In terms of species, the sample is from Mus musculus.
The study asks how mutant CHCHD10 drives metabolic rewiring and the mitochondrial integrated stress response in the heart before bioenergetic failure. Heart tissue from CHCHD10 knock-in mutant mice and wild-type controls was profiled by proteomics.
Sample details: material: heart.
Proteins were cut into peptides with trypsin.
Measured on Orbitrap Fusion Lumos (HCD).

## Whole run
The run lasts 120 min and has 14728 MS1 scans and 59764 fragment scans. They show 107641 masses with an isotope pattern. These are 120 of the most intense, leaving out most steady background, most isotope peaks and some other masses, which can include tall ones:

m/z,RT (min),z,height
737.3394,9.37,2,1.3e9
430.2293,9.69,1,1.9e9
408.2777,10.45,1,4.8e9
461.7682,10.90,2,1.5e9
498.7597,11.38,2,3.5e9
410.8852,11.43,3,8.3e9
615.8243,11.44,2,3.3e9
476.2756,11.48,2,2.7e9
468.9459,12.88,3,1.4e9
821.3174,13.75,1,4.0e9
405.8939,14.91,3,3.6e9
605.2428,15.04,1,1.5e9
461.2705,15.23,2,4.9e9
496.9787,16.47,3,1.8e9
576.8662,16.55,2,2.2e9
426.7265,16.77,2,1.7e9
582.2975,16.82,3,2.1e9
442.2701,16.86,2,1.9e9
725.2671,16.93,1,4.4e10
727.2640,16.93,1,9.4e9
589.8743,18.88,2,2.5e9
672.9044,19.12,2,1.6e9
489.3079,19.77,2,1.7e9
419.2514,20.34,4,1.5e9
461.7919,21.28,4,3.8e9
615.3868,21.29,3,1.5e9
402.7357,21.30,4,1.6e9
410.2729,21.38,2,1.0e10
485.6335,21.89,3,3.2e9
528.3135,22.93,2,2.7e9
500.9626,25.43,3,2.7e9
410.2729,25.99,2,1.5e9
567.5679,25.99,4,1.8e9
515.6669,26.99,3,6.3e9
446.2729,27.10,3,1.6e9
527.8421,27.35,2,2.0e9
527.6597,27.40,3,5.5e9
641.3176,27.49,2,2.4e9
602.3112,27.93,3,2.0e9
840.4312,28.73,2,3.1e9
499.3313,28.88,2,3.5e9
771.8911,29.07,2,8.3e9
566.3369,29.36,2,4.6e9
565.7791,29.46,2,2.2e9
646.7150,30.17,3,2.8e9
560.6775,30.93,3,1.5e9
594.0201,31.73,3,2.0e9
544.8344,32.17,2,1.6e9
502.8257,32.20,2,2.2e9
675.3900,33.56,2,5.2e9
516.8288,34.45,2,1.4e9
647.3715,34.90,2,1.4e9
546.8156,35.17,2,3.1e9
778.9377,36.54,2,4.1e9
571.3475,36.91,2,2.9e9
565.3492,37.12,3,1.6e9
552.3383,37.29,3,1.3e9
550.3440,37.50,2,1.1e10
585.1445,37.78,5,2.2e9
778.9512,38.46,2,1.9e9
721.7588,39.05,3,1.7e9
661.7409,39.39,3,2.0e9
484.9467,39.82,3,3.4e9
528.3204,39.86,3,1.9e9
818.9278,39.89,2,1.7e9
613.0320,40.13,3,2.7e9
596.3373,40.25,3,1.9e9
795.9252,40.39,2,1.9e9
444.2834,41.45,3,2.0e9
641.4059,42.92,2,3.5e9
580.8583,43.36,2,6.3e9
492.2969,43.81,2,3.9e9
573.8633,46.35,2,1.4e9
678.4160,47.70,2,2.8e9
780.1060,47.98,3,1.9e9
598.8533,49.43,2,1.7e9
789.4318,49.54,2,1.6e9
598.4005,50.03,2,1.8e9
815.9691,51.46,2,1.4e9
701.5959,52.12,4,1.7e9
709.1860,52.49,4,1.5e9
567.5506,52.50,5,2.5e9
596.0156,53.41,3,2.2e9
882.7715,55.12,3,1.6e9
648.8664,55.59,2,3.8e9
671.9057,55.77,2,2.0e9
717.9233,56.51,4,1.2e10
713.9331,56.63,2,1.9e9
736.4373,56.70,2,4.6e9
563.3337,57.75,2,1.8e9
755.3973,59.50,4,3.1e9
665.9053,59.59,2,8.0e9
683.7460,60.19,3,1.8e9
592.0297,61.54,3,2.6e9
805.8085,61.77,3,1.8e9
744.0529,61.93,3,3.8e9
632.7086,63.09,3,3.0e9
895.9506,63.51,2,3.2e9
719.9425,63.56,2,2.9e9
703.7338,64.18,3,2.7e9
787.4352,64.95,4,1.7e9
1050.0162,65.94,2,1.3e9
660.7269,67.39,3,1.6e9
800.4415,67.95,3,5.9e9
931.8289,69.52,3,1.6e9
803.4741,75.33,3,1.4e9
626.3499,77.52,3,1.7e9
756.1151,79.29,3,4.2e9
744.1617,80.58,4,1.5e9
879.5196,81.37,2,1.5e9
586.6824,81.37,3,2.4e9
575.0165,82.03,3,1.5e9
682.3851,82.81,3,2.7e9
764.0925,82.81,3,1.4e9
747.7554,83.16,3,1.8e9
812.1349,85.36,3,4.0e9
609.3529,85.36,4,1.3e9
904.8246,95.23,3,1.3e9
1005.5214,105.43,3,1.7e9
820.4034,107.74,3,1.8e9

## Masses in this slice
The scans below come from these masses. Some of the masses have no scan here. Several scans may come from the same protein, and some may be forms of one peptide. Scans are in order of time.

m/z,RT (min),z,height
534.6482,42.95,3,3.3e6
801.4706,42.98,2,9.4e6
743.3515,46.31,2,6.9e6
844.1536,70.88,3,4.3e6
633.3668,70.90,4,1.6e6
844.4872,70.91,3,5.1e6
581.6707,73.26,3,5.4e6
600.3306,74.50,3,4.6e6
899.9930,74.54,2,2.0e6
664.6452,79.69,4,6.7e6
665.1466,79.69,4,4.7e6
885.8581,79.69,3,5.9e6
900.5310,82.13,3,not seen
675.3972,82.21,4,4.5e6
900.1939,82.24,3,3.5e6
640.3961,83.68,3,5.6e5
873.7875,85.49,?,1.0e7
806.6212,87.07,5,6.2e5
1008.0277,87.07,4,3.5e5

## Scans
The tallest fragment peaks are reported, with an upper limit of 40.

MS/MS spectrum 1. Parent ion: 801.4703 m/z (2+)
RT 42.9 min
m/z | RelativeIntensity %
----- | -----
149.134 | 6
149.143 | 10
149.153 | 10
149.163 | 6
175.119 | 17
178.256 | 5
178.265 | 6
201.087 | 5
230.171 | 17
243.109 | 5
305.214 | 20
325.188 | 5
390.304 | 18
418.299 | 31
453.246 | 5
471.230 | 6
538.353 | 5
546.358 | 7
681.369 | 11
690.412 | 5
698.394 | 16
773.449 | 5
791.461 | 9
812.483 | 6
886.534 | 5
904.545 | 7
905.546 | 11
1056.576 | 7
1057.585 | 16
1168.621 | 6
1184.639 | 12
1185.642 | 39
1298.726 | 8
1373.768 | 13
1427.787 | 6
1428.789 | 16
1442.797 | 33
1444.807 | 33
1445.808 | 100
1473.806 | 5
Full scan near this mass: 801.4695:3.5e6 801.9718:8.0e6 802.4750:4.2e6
Ions assigned: b1 (418.299); intact tag (305.214); a1 (390.304); y1 (175.119); y6 (698.394); y11 (1184.639); y6-NH3 (681.369); b5 (791.461); b2 (546.358); y10 (1056.576); b6 (904.545); y4-NH3 (471.230); b5-H2O (773.449); int PINQ (453.246); int PIN (325.188); b6-H2O (886.534); b4 (690.412)
Possible identities:
1. [+304.2071]-IQGSTIPINQAR	99%
Protein: Mitochondrial 10-formyltetrahydrofolate dehydrogenase (Aldh1l2, Q8K009)

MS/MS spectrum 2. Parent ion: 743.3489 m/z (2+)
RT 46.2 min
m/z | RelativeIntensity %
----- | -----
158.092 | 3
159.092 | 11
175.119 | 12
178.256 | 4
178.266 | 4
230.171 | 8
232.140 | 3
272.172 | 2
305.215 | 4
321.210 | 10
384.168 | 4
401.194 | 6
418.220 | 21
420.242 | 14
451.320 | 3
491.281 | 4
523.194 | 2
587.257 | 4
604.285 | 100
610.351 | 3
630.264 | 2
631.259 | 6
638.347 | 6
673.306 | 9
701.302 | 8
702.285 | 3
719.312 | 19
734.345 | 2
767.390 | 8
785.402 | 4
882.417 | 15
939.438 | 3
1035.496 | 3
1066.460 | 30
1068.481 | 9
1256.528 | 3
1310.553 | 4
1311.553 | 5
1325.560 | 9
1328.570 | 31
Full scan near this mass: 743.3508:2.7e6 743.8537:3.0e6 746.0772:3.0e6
Ions assigned: y5 (604.285); y9 (1066.460); y3 (418.220); y6 (719.312); b5 (882.417); b1 (420.242); y1 (175.119); W immonium (159.092); b7 (1068.481); y6-H2O (701.302); b4 (767.390); b3 (638.347); y3-NH3 (401.194); intact tag (305.215); y5-NH3 (587.257); b2 (491.281); y1-NH3 (158.092); y6-NH3 (702.285); b6 (939.438); y2 (232.140); a3 (610.351); prec-H2O(2+) (734.345)
Possible identities:
1. [+304.2071]-DAFEN[+0.9840]GEWGR	99%
Protein: Mitochondrial 10-formyltetrahydrofolate dehydrogenase (Aldh1l2, Q8K009)

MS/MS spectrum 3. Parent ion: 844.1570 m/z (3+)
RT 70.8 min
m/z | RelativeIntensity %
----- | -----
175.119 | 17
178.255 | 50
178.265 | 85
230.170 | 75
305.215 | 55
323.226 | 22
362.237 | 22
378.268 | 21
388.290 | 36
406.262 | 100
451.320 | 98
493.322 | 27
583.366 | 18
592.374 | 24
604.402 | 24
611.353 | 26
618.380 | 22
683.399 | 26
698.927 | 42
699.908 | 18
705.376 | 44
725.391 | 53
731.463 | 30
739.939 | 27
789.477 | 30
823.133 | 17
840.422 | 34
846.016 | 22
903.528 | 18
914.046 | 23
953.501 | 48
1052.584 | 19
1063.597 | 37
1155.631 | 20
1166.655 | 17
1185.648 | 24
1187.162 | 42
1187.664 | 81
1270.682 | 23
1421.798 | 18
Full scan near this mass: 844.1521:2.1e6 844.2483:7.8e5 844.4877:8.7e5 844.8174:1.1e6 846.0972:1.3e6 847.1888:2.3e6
Ions assigned: b1 (406.262); y1 (451.320); intact tag (305.215); y3 (725.391); y5 (953.501); b4 (705.376); y4 (840.422); b9(2+) (789.477); b8(2+) (739.939); b7(2+) (683.399); y2 (611.353); b10(2+) (846.016); a1 (378.268); y6 (1052.584); b11(2+) (903.528)
Possible identities:
1. [+304.2071]-TPSDVK[+304.2071]ELVLDNC[+57.0215]K[+304.2071]	90%
Protein: Acidic leucine-rich nuclear phosphoprotein 32 family member A (Anp32a, O35381)

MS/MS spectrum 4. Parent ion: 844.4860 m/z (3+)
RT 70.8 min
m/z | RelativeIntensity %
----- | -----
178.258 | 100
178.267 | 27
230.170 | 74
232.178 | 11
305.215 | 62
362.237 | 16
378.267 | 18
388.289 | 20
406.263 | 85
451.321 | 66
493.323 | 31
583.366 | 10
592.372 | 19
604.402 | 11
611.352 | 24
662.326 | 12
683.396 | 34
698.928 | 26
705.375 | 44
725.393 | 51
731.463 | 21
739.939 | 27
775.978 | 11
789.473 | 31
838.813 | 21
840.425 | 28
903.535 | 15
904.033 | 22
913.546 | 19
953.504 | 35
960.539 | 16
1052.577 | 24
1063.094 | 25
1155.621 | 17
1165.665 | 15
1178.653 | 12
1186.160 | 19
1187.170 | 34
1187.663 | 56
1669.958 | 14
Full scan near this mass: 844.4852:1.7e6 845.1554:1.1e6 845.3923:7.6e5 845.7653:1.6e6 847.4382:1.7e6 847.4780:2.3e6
Ions assigned: b1 (406.263); y1 (451.321); intact tag (305.215); y3 (725.393); b4 (705.375); y5 (953.504); b7(2+) (683.396); b9(2+) (789.473); y4 (840.425); b8(2+) (739.939); y13(2+) (1063.094); y6 (1052.577); y2 (611.352); b11(2+) iso1 (904.033); y10(2+) (913.546); a1 (378.267); b12(2+) (960.539); y7 (1165.665); b11(2+) (903.535)
Possible identities:
1. [+304.2071]-TPSDVK[+304.2071]ELVLDNC[+57.0215]K[+304.2071] as its M+1 isotope	99%
Protein: Acidic leucine-rich nuclear phosphoprotein 32 family member A (Anp32a, O35381)

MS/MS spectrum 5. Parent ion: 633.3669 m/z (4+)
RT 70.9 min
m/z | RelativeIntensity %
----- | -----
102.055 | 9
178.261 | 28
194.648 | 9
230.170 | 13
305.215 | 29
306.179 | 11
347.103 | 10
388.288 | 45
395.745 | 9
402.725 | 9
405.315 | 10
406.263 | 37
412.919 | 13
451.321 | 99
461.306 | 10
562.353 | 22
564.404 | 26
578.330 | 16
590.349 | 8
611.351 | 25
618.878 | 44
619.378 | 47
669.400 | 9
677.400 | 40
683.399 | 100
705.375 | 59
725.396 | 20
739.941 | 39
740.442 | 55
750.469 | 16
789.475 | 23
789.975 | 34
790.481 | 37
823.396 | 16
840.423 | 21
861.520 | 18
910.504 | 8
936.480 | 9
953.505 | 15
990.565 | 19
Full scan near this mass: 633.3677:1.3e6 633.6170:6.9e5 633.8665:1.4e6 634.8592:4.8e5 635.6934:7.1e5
Same neutral mass as scan 3, in a different charge state and at about the same time. The peaks in common include that scan's b7(2+), b8(2+), b9(2+), y1, y2, y3, y4 and y5.
Ions assigned: b7(2+) (683.399); y1 (451.321); b4 (705.375); b8(2+) iso1 (740.442); b6(2+) iso1 (619.378); b6(2+) (618.878); b8(2+) (739.941); b1 (406.263); b9(2+) iso2 (790.481); b9(2+) iso1 (789.975); intact tag (305.215); y2 (611.351); b9(2+) (789.475); a3 (562.353); y4 (840.423); y3 (725.396); y4-NH3 (823.396); y5 (953.505); y2(2+) (306.179); E immonium (102.055); y5-NH3 (936.480); b3 (590.349)
Possible identities:
1. [+304.2071]-TPSDVK[+304.2071]ELVLDNC[+57.0215]K[+304.2071]	99%
Protein: Acidic leucine-rich nuclear phosphoprotein 32 family member A (Anp32a, O35381)

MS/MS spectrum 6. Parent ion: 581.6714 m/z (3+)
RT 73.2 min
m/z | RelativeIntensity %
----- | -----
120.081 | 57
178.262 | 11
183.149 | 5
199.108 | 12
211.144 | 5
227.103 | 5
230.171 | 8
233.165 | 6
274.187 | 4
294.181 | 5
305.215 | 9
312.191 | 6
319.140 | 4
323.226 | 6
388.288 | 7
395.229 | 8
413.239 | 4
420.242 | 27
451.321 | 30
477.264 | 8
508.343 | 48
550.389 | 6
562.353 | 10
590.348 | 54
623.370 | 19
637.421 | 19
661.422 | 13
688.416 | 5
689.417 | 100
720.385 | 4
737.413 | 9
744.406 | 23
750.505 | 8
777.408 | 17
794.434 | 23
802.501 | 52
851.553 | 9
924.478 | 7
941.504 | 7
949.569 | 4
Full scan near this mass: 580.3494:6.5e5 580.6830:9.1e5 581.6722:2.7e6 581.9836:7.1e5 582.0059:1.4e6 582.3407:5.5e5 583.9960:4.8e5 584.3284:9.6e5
Ions assigned: b4 (689.417); F immonium (120.081); b3 (590.348); b5 (802.501); y2 (508.343); y1 (451.321); b1 (420.242); y5 (794.434); y3 (623.370); y5-NH3 (777.408); a4 (661.422); a3 (562.353); intact tag (305.215); y4 (737.413); b2 (477.264); y6-NH3 (924.478); y6 (941.504); y3(2+) (312.191); b6 (949.569); y4-NH3 (720.385); int FGN (319.140)
Possible identities:
1. [+304.2071]-N[+0.9840]GLVLFGNDGK[+304.2071]	99%
Protein: Mitochondrial 10-formyltetrahydrofolate dehydrogenase (Aldh1l2, Q8K009)

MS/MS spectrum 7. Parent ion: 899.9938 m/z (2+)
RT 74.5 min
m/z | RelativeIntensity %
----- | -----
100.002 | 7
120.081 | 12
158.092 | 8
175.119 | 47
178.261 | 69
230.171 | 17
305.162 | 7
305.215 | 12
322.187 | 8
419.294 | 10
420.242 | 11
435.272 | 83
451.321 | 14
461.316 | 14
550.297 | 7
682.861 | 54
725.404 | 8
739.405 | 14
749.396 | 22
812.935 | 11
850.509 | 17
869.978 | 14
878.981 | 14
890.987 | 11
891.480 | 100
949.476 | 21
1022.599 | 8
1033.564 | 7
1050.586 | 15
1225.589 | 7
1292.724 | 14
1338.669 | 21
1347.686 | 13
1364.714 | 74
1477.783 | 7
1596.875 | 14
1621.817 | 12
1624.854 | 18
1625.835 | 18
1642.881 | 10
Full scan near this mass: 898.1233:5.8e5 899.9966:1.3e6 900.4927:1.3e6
Ions assigned: prec-NH3(2+) (891.480); y3 (435.272); b9 (1364.714); b9(2+) (682.861); y1 (175.119); y6 (749.396); y8 (949.476); y11 (1338.669); b11 (1624.854); b4 (850.509); b6 (1050.586); a11 (1596.875); b10(2+) (739.405); b1 (461.316); b9-NH3 (1347.686); F immonium (120.081); intact tag (305.215); prec-H2O(2+) (890.987); b11(2+) (812.935); y2 (322.187); y1-NH3 (158.092); a6 (1022.599); b6-NH3 (1033.564); b10 (1477.783); y10 (1225.589); y4 (550.297); y2-NH3 (305.162)
Possible identities:
1. [+304.2071]-RLFEAEAQDLFR	99%
Protein: EH domain-containing protein 4 (Ehd4, Q9EQP2)

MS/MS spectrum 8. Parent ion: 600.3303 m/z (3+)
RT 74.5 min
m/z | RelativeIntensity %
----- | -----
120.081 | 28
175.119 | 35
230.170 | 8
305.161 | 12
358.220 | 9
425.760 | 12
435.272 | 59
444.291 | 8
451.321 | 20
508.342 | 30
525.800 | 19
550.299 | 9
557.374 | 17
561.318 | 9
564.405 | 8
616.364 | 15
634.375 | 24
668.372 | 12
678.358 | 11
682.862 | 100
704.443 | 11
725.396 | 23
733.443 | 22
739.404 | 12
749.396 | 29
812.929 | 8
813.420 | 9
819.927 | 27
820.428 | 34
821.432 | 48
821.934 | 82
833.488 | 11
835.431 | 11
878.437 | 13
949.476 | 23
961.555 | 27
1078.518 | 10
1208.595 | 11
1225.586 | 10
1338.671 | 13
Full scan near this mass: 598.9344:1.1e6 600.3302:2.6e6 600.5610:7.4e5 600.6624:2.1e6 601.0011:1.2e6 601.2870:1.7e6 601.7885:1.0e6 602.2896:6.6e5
The same neutral mass as scan 7, at another charge and at about the same time. The peaks in common include scan 7's b10(2+), y1, y3, y4, y6, y8, y10 and y11.
Ions assigned: b9(2+) (682.862); y3 (435.272); y1 (175.119); y6 (749.396); F immonium (120.081); y8 (949.476); b6(2+) (525.800); b2-NH3 (557.374); y11 (1338.671); y7 (878.437); b10(2+) (739.404); b4(2+) (425.760); y2-NH3 (305.161); y5 (678.358); b3-NH3 (704.443); b4-NH3 (833.488); y10 (1225.586); y9 (1078.518); y4 (550.299); b7(2+) (561.318)
Possible identities:
1. [+304.2071]-RLFEAEAQDLFR	99%
Protein: EH domain-containing protein 4 (Ehd4, Q9EQP2)
Probable co-eluting peptide: [+304.2071]-DITVLDLGC[+57.0215]GK[+304.2071], charge 3, m/z 600.34; its peaks: y1 (451.321); y2 (508.342); b3 (634.375); y3 (668.372); y4 (725.396); b4 (733.443); b6 (961.555)

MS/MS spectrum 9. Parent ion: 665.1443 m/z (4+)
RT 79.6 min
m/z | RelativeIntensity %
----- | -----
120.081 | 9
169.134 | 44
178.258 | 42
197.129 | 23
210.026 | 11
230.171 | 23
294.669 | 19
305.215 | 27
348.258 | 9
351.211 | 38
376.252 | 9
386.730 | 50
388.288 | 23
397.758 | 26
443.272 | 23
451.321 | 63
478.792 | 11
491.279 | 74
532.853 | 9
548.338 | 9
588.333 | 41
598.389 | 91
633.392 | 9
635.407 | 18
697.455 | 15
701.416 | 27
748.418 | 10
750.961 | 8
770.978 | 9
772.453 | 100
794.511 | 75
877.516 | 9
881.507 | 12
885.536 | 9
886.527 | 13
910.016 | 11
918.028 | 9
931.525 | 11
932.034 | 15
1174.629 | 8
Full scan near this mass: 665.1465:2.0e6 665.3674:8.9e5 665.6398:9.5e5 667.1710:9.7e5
Ions assigned: b5 (772.453); y2 (598.389); y4 (794.511); b2 (491.279); y1 (451.321); int PV-CO (169.134); b3 (588.333); intact tag (305.215); b4 (701.416); y4(2+) (397.758); int PV (197.129); b13(2+) iso1 (932.034); y3 (697.455); b13(2+) (931.525); int AEK[+304.2071]D (748.418); a1 (348.258); int AEK[+304.2071] (633.392); F immonium (120.081); b1 (376.252); b6 (885.536); int K[+304.2071]D (548.338)
Possible identities:
1. [+304.2071]-ADPLALAAEK[+304.2071]DGTPVFK[+304.2071] as its M+2 isotope	99%
Protein: Mitochondrial 10-formyltetrahydrofolate dehydrogenase (Aldh1l2, Q8K009)

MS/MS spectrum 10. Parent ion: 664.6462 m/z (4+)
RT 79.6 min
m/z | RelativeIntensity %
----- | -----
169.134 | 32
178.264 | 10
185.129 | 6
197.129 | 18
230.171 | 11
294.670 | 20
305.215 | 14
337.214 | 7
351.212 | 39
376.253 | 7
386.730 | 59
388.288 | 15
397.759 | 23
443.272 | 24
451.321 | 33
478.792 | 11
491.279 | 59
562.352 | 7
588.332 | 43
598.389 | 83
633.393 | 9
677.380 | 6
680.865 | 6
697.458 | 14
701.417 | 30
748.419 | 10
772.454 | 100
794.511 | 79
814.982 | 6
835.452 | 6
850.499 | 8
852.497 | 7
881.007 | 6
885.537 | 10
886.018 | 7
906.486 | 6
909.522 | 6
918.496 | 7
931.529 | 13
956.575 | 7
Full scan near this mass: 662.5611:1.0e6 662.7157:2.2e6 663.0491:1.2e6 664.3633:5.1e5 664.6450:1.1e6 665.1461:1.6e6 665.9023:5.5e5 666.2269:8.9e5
Ions assigned: b5 (772.454); y2 (598.389); y4 (794.511); b2 (491.279); b3 (588.332); y1 (451.321); int PV-CO (169.134); b4 (701.417); y4(2+) (397.759); int PV (197.129); intact tag (305.215); y3 (697.458); b13(2+) (931.529); int AEK[+304.2071]D (748.419); b6 (885.537); int AEK[+304.2071] (633.393); y10(2+) (850.499); int EK[+304.2071] (562.352); b7 (956.575); b11(2+) (852.497); y11(2+) (886.018); b1 (376.253); y9(2+) (814.982); int LA (185.129); b12(2+) (881.007); int EK[+304.2071]D (677.380)
Possible identities:
1. [+304.2071]-ADPLALAAEK[+304.2071]DGTPVFK[+304.2071]	99%
Protein: Mitochondrial 10-formyltetrahydrofolate dehydrogenase (Aldh1l2, Q8K009)

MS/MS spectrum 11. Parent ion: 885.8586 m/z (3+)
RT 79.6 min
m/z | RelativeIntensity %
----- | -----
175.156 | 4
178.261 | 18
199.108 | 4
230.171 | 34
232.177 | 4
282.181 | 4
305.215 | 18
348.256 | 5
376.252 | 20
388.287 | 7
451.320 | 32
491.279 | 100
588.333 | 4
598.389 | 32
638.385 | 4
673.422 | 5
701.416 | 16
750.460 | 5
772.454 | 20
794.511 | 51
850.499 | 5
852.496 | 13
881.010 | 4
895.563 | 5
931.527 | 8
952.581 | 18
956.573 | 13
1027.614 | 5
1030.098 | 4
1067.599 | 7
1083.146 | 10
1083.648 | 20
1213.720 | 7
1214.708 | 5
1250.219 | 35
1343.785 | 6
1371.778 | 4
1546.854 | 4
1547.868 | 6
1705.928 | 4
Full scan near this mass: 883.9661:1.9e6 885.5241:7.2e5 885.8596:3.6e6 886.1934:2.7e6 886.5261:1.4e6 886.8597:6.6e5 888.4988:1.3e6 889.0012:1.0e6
Same neutral mass as scan 10, in a different charge state and at about the same time. Recurring here: scan 10's b7, b11(2+), b12(2+), b13(2+), y1, y2, y4 and y10(2+).
Ions assigned: b2 (491.279); y4 (794.511); y2 (598.389); y1 (451.320); b5 (772.454); y15(2+) iso1 (1083.648); b1 (376.252); y6 (952.581); intact tag (305.215); b4 (701.416); b7 (956.573); b11(2+) (852.496); y15(2+) (1083.146); b13(2+) (931.527); y7 (1067.599); a1 (348.256); a4 (673.422); b8 (1027.614); y10(2+) (850.499); y5 (895.563); y8(2+) (750.460); b12(2+) (881.010); b3 (588.333); int TP (199.108); int PLA (282.181)
Possible identities:
1. [+304.2071]-ADPLALAAEK[+304.2071]DGTPVFK[+304.2071]	99%
Protein: Mitochondrial 10-formyltetrahydrofolate dehydrogenase (Aldh1l2, Q8K009)

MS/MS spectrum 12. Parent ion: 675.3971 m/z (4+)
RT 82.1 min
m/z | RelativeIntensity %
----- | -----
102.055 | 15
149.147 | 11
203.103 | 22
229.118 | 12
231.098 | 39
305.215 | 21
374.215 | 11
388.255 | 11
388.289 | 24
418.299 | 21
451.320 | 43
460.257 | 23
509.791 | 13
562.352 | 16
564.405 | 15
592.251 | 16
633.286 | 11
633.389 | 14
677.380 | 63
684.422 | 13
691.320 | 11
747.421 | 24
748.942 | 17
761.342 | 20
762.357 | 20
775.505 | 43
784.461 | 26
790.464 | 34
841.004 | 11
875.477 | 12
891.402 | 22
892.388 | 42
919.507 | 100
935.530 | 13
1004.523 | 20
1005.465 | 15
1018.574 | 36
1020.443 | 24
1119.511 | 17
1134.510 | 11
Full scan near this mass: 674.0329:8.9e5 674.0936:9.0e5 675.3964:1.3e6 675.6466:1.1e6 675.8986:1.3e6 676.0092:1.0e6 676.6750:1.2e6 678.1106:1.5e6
Ions assigned: b6 (919.507); b4 (677.380); y1 (451.320); y4 (775.505); b7 (1018.574); b5 (790.464); y8(2+) (784.461); b1 (418.299); intact tag (305.215); y7(2+) (748.942); b3 (562.352); y2 (564.405); E immonium (102.055); int AEK[+304.2071] (633.389); y6(2+) (684.422); y5 (935.530); int DL (229.118); y9(2+) (841.004); y4(2+) (388.255)
Possible identities:
1. [+304.2071]-ISGDLEVLAEK[+304.2071]C[+57.0215]PNLK[+304.2071]	99%
Protein: Acidic leucine-rich nuclear phosphoprotein 32 family member A (Anp32a, O35381) (or a close relative)

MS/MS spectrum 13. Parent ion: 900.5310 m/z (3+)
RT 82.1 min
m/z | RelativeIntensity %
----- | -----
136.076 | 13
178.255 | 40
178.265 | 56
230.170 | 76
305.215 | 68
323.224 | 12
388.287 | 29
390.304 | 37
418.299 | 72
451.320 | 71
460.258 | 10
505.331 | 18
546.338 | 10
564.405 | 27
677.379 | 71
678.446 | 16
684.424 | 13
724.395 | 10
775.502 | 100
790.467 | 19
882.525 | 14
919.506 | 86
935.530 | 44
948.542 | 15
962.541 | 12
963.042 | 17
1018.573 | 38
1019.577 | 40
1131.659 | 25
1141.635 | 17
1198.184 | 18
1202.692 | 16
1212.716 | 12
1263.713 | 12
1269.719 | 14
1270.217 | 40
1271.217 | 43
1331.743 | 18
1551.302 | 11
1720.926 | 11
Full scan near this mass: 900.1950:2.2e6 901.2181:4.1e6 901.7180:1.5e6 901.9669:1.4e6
Ions assigned: y4 (775.502); b6 (919.506); b1 (418.299); y1 (451.320); b4 (677.379); intact tag (305.215); y5 (935.530); b7 iso1 (1019.577); b7 (1018.573); a1 (390.304); y2 (564.405); b8 (1131.659); b5 (790.467); b10 (1331.743); b2 (505.331); b12(2+) iso1 (963.042); b9 (1202.692); y3 (678.446); b11(2+) (882.525); y6(2+) (684.424); b12(2+) (962.541)
Possible identities:
1. [+304.2071]-ISGDLEVLAEK[+304.2071]C[+57.0215]PNLK[+304.2071] as its M+1 isotope	99%
Protein: Acidic leucine-rich nuclear phosphoprotein 32 family member A (Anp32a, O35381) (or a close relative)

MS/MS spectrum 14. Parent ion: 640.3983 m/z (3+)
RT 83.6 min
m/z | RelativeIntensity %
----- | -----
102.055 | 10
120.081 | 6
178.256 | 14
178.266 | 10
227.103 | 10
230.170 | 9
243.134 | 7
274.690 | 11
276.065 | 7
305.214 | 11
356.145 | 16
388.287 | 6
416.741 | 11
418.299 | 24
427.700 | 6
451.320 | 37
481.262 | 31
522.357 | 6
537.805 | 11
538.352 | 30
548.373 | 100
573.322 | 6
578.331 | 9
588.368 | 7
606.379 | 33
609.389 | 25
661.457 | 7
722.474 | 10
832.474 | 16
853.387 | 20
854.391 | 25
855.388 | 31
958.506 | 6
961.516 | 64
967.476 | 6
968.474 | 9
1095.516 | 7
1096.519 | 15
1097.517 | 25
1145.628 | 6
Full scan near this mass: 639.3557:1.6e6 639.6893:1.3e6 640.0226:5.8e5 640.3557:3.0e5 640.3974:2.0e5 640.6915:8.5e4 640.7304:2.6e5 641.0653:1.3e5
Ions assigned: y2 (548.373); b6 (961.516); y1 (451.320); b3 (606.379); b1 (418.299); int PEE (356.145); b5 (832.474); y2(2+) (274.690); intact tag (305.214); E immonium (102.055); int PE (227.103); int EI (243.134); b3-H2O (588.368); y3 (661.457); b8 (1145.628)
Possible identities:
1. [+304.2071]-LTSPEEIALLPK[+304.2071]	99%
Protein: 5-formyltetrahydrofolate cyclo-ligase (Mthfsl, L7N466)
Probable co-eluting peptide: [+304.2071]-IC[+57.0215]C[+57.0215]DLEVLASK[+304.2071], charge 3, m/z 639.36; its peaks: y2 (538.352); b2 (578.331); y3 (609.389); y4 (722.474); b4 (853.387); b6 (1095.516)

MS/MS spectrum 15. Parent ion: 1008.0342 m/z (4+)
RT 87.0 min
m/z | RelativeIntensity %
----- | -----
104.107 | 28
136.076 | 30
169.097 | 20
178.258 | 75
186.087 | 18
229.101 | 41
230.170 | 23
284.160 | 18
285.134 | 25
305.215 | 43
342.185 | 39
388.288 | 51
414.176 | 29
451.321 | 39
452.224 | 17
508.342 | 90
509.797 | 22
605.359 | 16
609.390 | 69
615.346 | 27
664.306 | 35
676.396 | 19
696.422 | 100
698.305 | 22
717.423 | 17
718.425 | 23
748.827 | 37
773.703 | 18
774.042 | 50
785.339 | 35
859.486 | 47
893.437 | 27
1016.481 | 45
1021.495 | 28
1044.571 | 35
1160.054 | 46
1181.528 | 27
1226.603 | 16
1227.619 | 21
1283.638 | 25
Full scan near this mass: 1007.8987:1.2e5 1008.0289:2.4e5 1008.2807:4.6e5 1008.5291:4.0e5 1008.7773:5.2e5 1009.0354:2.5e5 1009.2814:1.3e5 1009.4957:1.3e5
Ions assigned: y4 (696.422); y2 (508.342); y3 (609.390); y5 (859.486); b17(2+) (1160.054); intact tag (305.215); int PM (229.101); y1 (451.321); int PMI (342.185); b13(2+) (748.827); b6 (785.339); y7 (1044.571); Y immonium (136.076); b3 (414.176); b2 (285.134); b5 (698.305); int PA (169.097); y10-H2O(2+) (676.396); int GQ (186.087); b17(3+) (773.703)
Possible identities:
1. FHEFHSPALEDADFENK[+304.2071]PMILLVGQYSTGK[+304.2071]	90%
Protein: EH domain-containing protein 4 (Ehd4, Q9EQP2)

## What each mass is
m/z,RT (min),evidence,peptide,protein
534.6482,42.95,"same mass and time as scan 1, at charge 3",[+304.2071]-IQGSTIPINQAR,Aldh1l2
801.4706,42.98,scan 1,[+304.2071]-IQGSTIPINQAR,Aldh1l2
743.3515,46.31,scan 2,[+304.2071]-DAFEN[+0.9840]GEWGR,Aldh1l2
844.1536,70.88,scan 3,[+304.2071]-TPSDVK[+304.2071]ELVLDNC[+57.0215]K[+304.2071],Anp32a
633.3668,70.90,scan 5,[+304.2071]-TPSDVK[+304.2071]ELVLDNC[+57.0215]K[+304.2071],Anp32a
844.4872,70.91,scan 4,[+304.2071]-TPSDVK[+304.2071]ELVLDNC[+57.0215]K[+304.2071] as its M+1 isotope,Anp32a
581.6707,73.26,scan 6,[+304.2071]-N[+0.9840]GLVLFGNDGK[+304.2071],Aldh1l2
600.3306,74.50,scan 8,[+304.2071]-RLFEAEAQDLFR,Ehd4
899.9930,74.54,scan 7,[+304.2071]-RLFEAEAQDLFR,Ehd4
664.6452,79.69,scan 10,[+304.2071]-ADPLALAAEK[+304.2071]DGTPVFK[+304.2071],Aldh1l2
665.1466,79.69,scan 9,[+304.2071]-ADPLALAAEK[+304.2071]DGTPVFK[+304.2071] as its M+2 isotope,Aldh1l2
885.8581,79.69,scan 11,[+304.2071]-ADPLALAAEK[+304.2071]DGTPVFK[+304.2071],Aldh1l2
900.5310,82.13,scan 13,[+304.2071]-ISGDLEVLAEK[+304.2071]C[+57.0215]PNLK[+304.2071] as its M+1 isotope,Anp32a (or a close relative)
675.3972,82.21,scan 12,[+304.2071]-ISGDLEVLAEK[+304.2071]C[+57.0215]PNLK[+304.2071],Anp32a (or a close relative)
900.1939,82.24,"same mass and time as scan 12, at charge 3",[+304.2071]-ISGDLEVLAEK[+304.2071]C[+57.0215]PNLK[+304.2071],Anp32a (or a close relative)
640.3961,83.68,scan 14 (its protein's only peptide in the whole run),[+304.2071]-LTSPEEIALLPK[+304.2071],Mthfsl (rests on one peptide)
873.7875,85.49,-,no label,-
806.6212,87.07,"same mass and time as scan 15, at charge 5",FHEFHSPALEDADFENK[+304.2071]PMILLVGQYSTGK[+304.2071],Ehd4
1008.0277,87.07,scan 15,FHEFHSPALEDADFENK[+304.2071]PMILLVGQYSTGK[+304.2071],Ehd4

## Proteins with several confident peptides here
- Scans 1, 2, 6, 9, 10 and 11: 4 peptides of Mitochondrial 10-formyltetrahydrofolate dehydrogenase (Aldh1l2, Q8K009). These scans cover residues 61-77, 296-306, 491-500 and 561-572 of its 923 residues.
- Scans 3, 4, 5, 12 and 13: 2 peptides of Acidic leucine-rich nuclear phosphoprotein 32 family member A (Anp32a, O35381). These scans cover residues 15-28 and 76-91 of its 247 residues. 1 of the peptides could also come from a close relative.
- Scans 7, 8 and 15: 2 peptides of EH domain-containing protein 4 (Ehd4, Q9EQP2). These scans cover residues 45-74 and 272-283 of its 541 residues.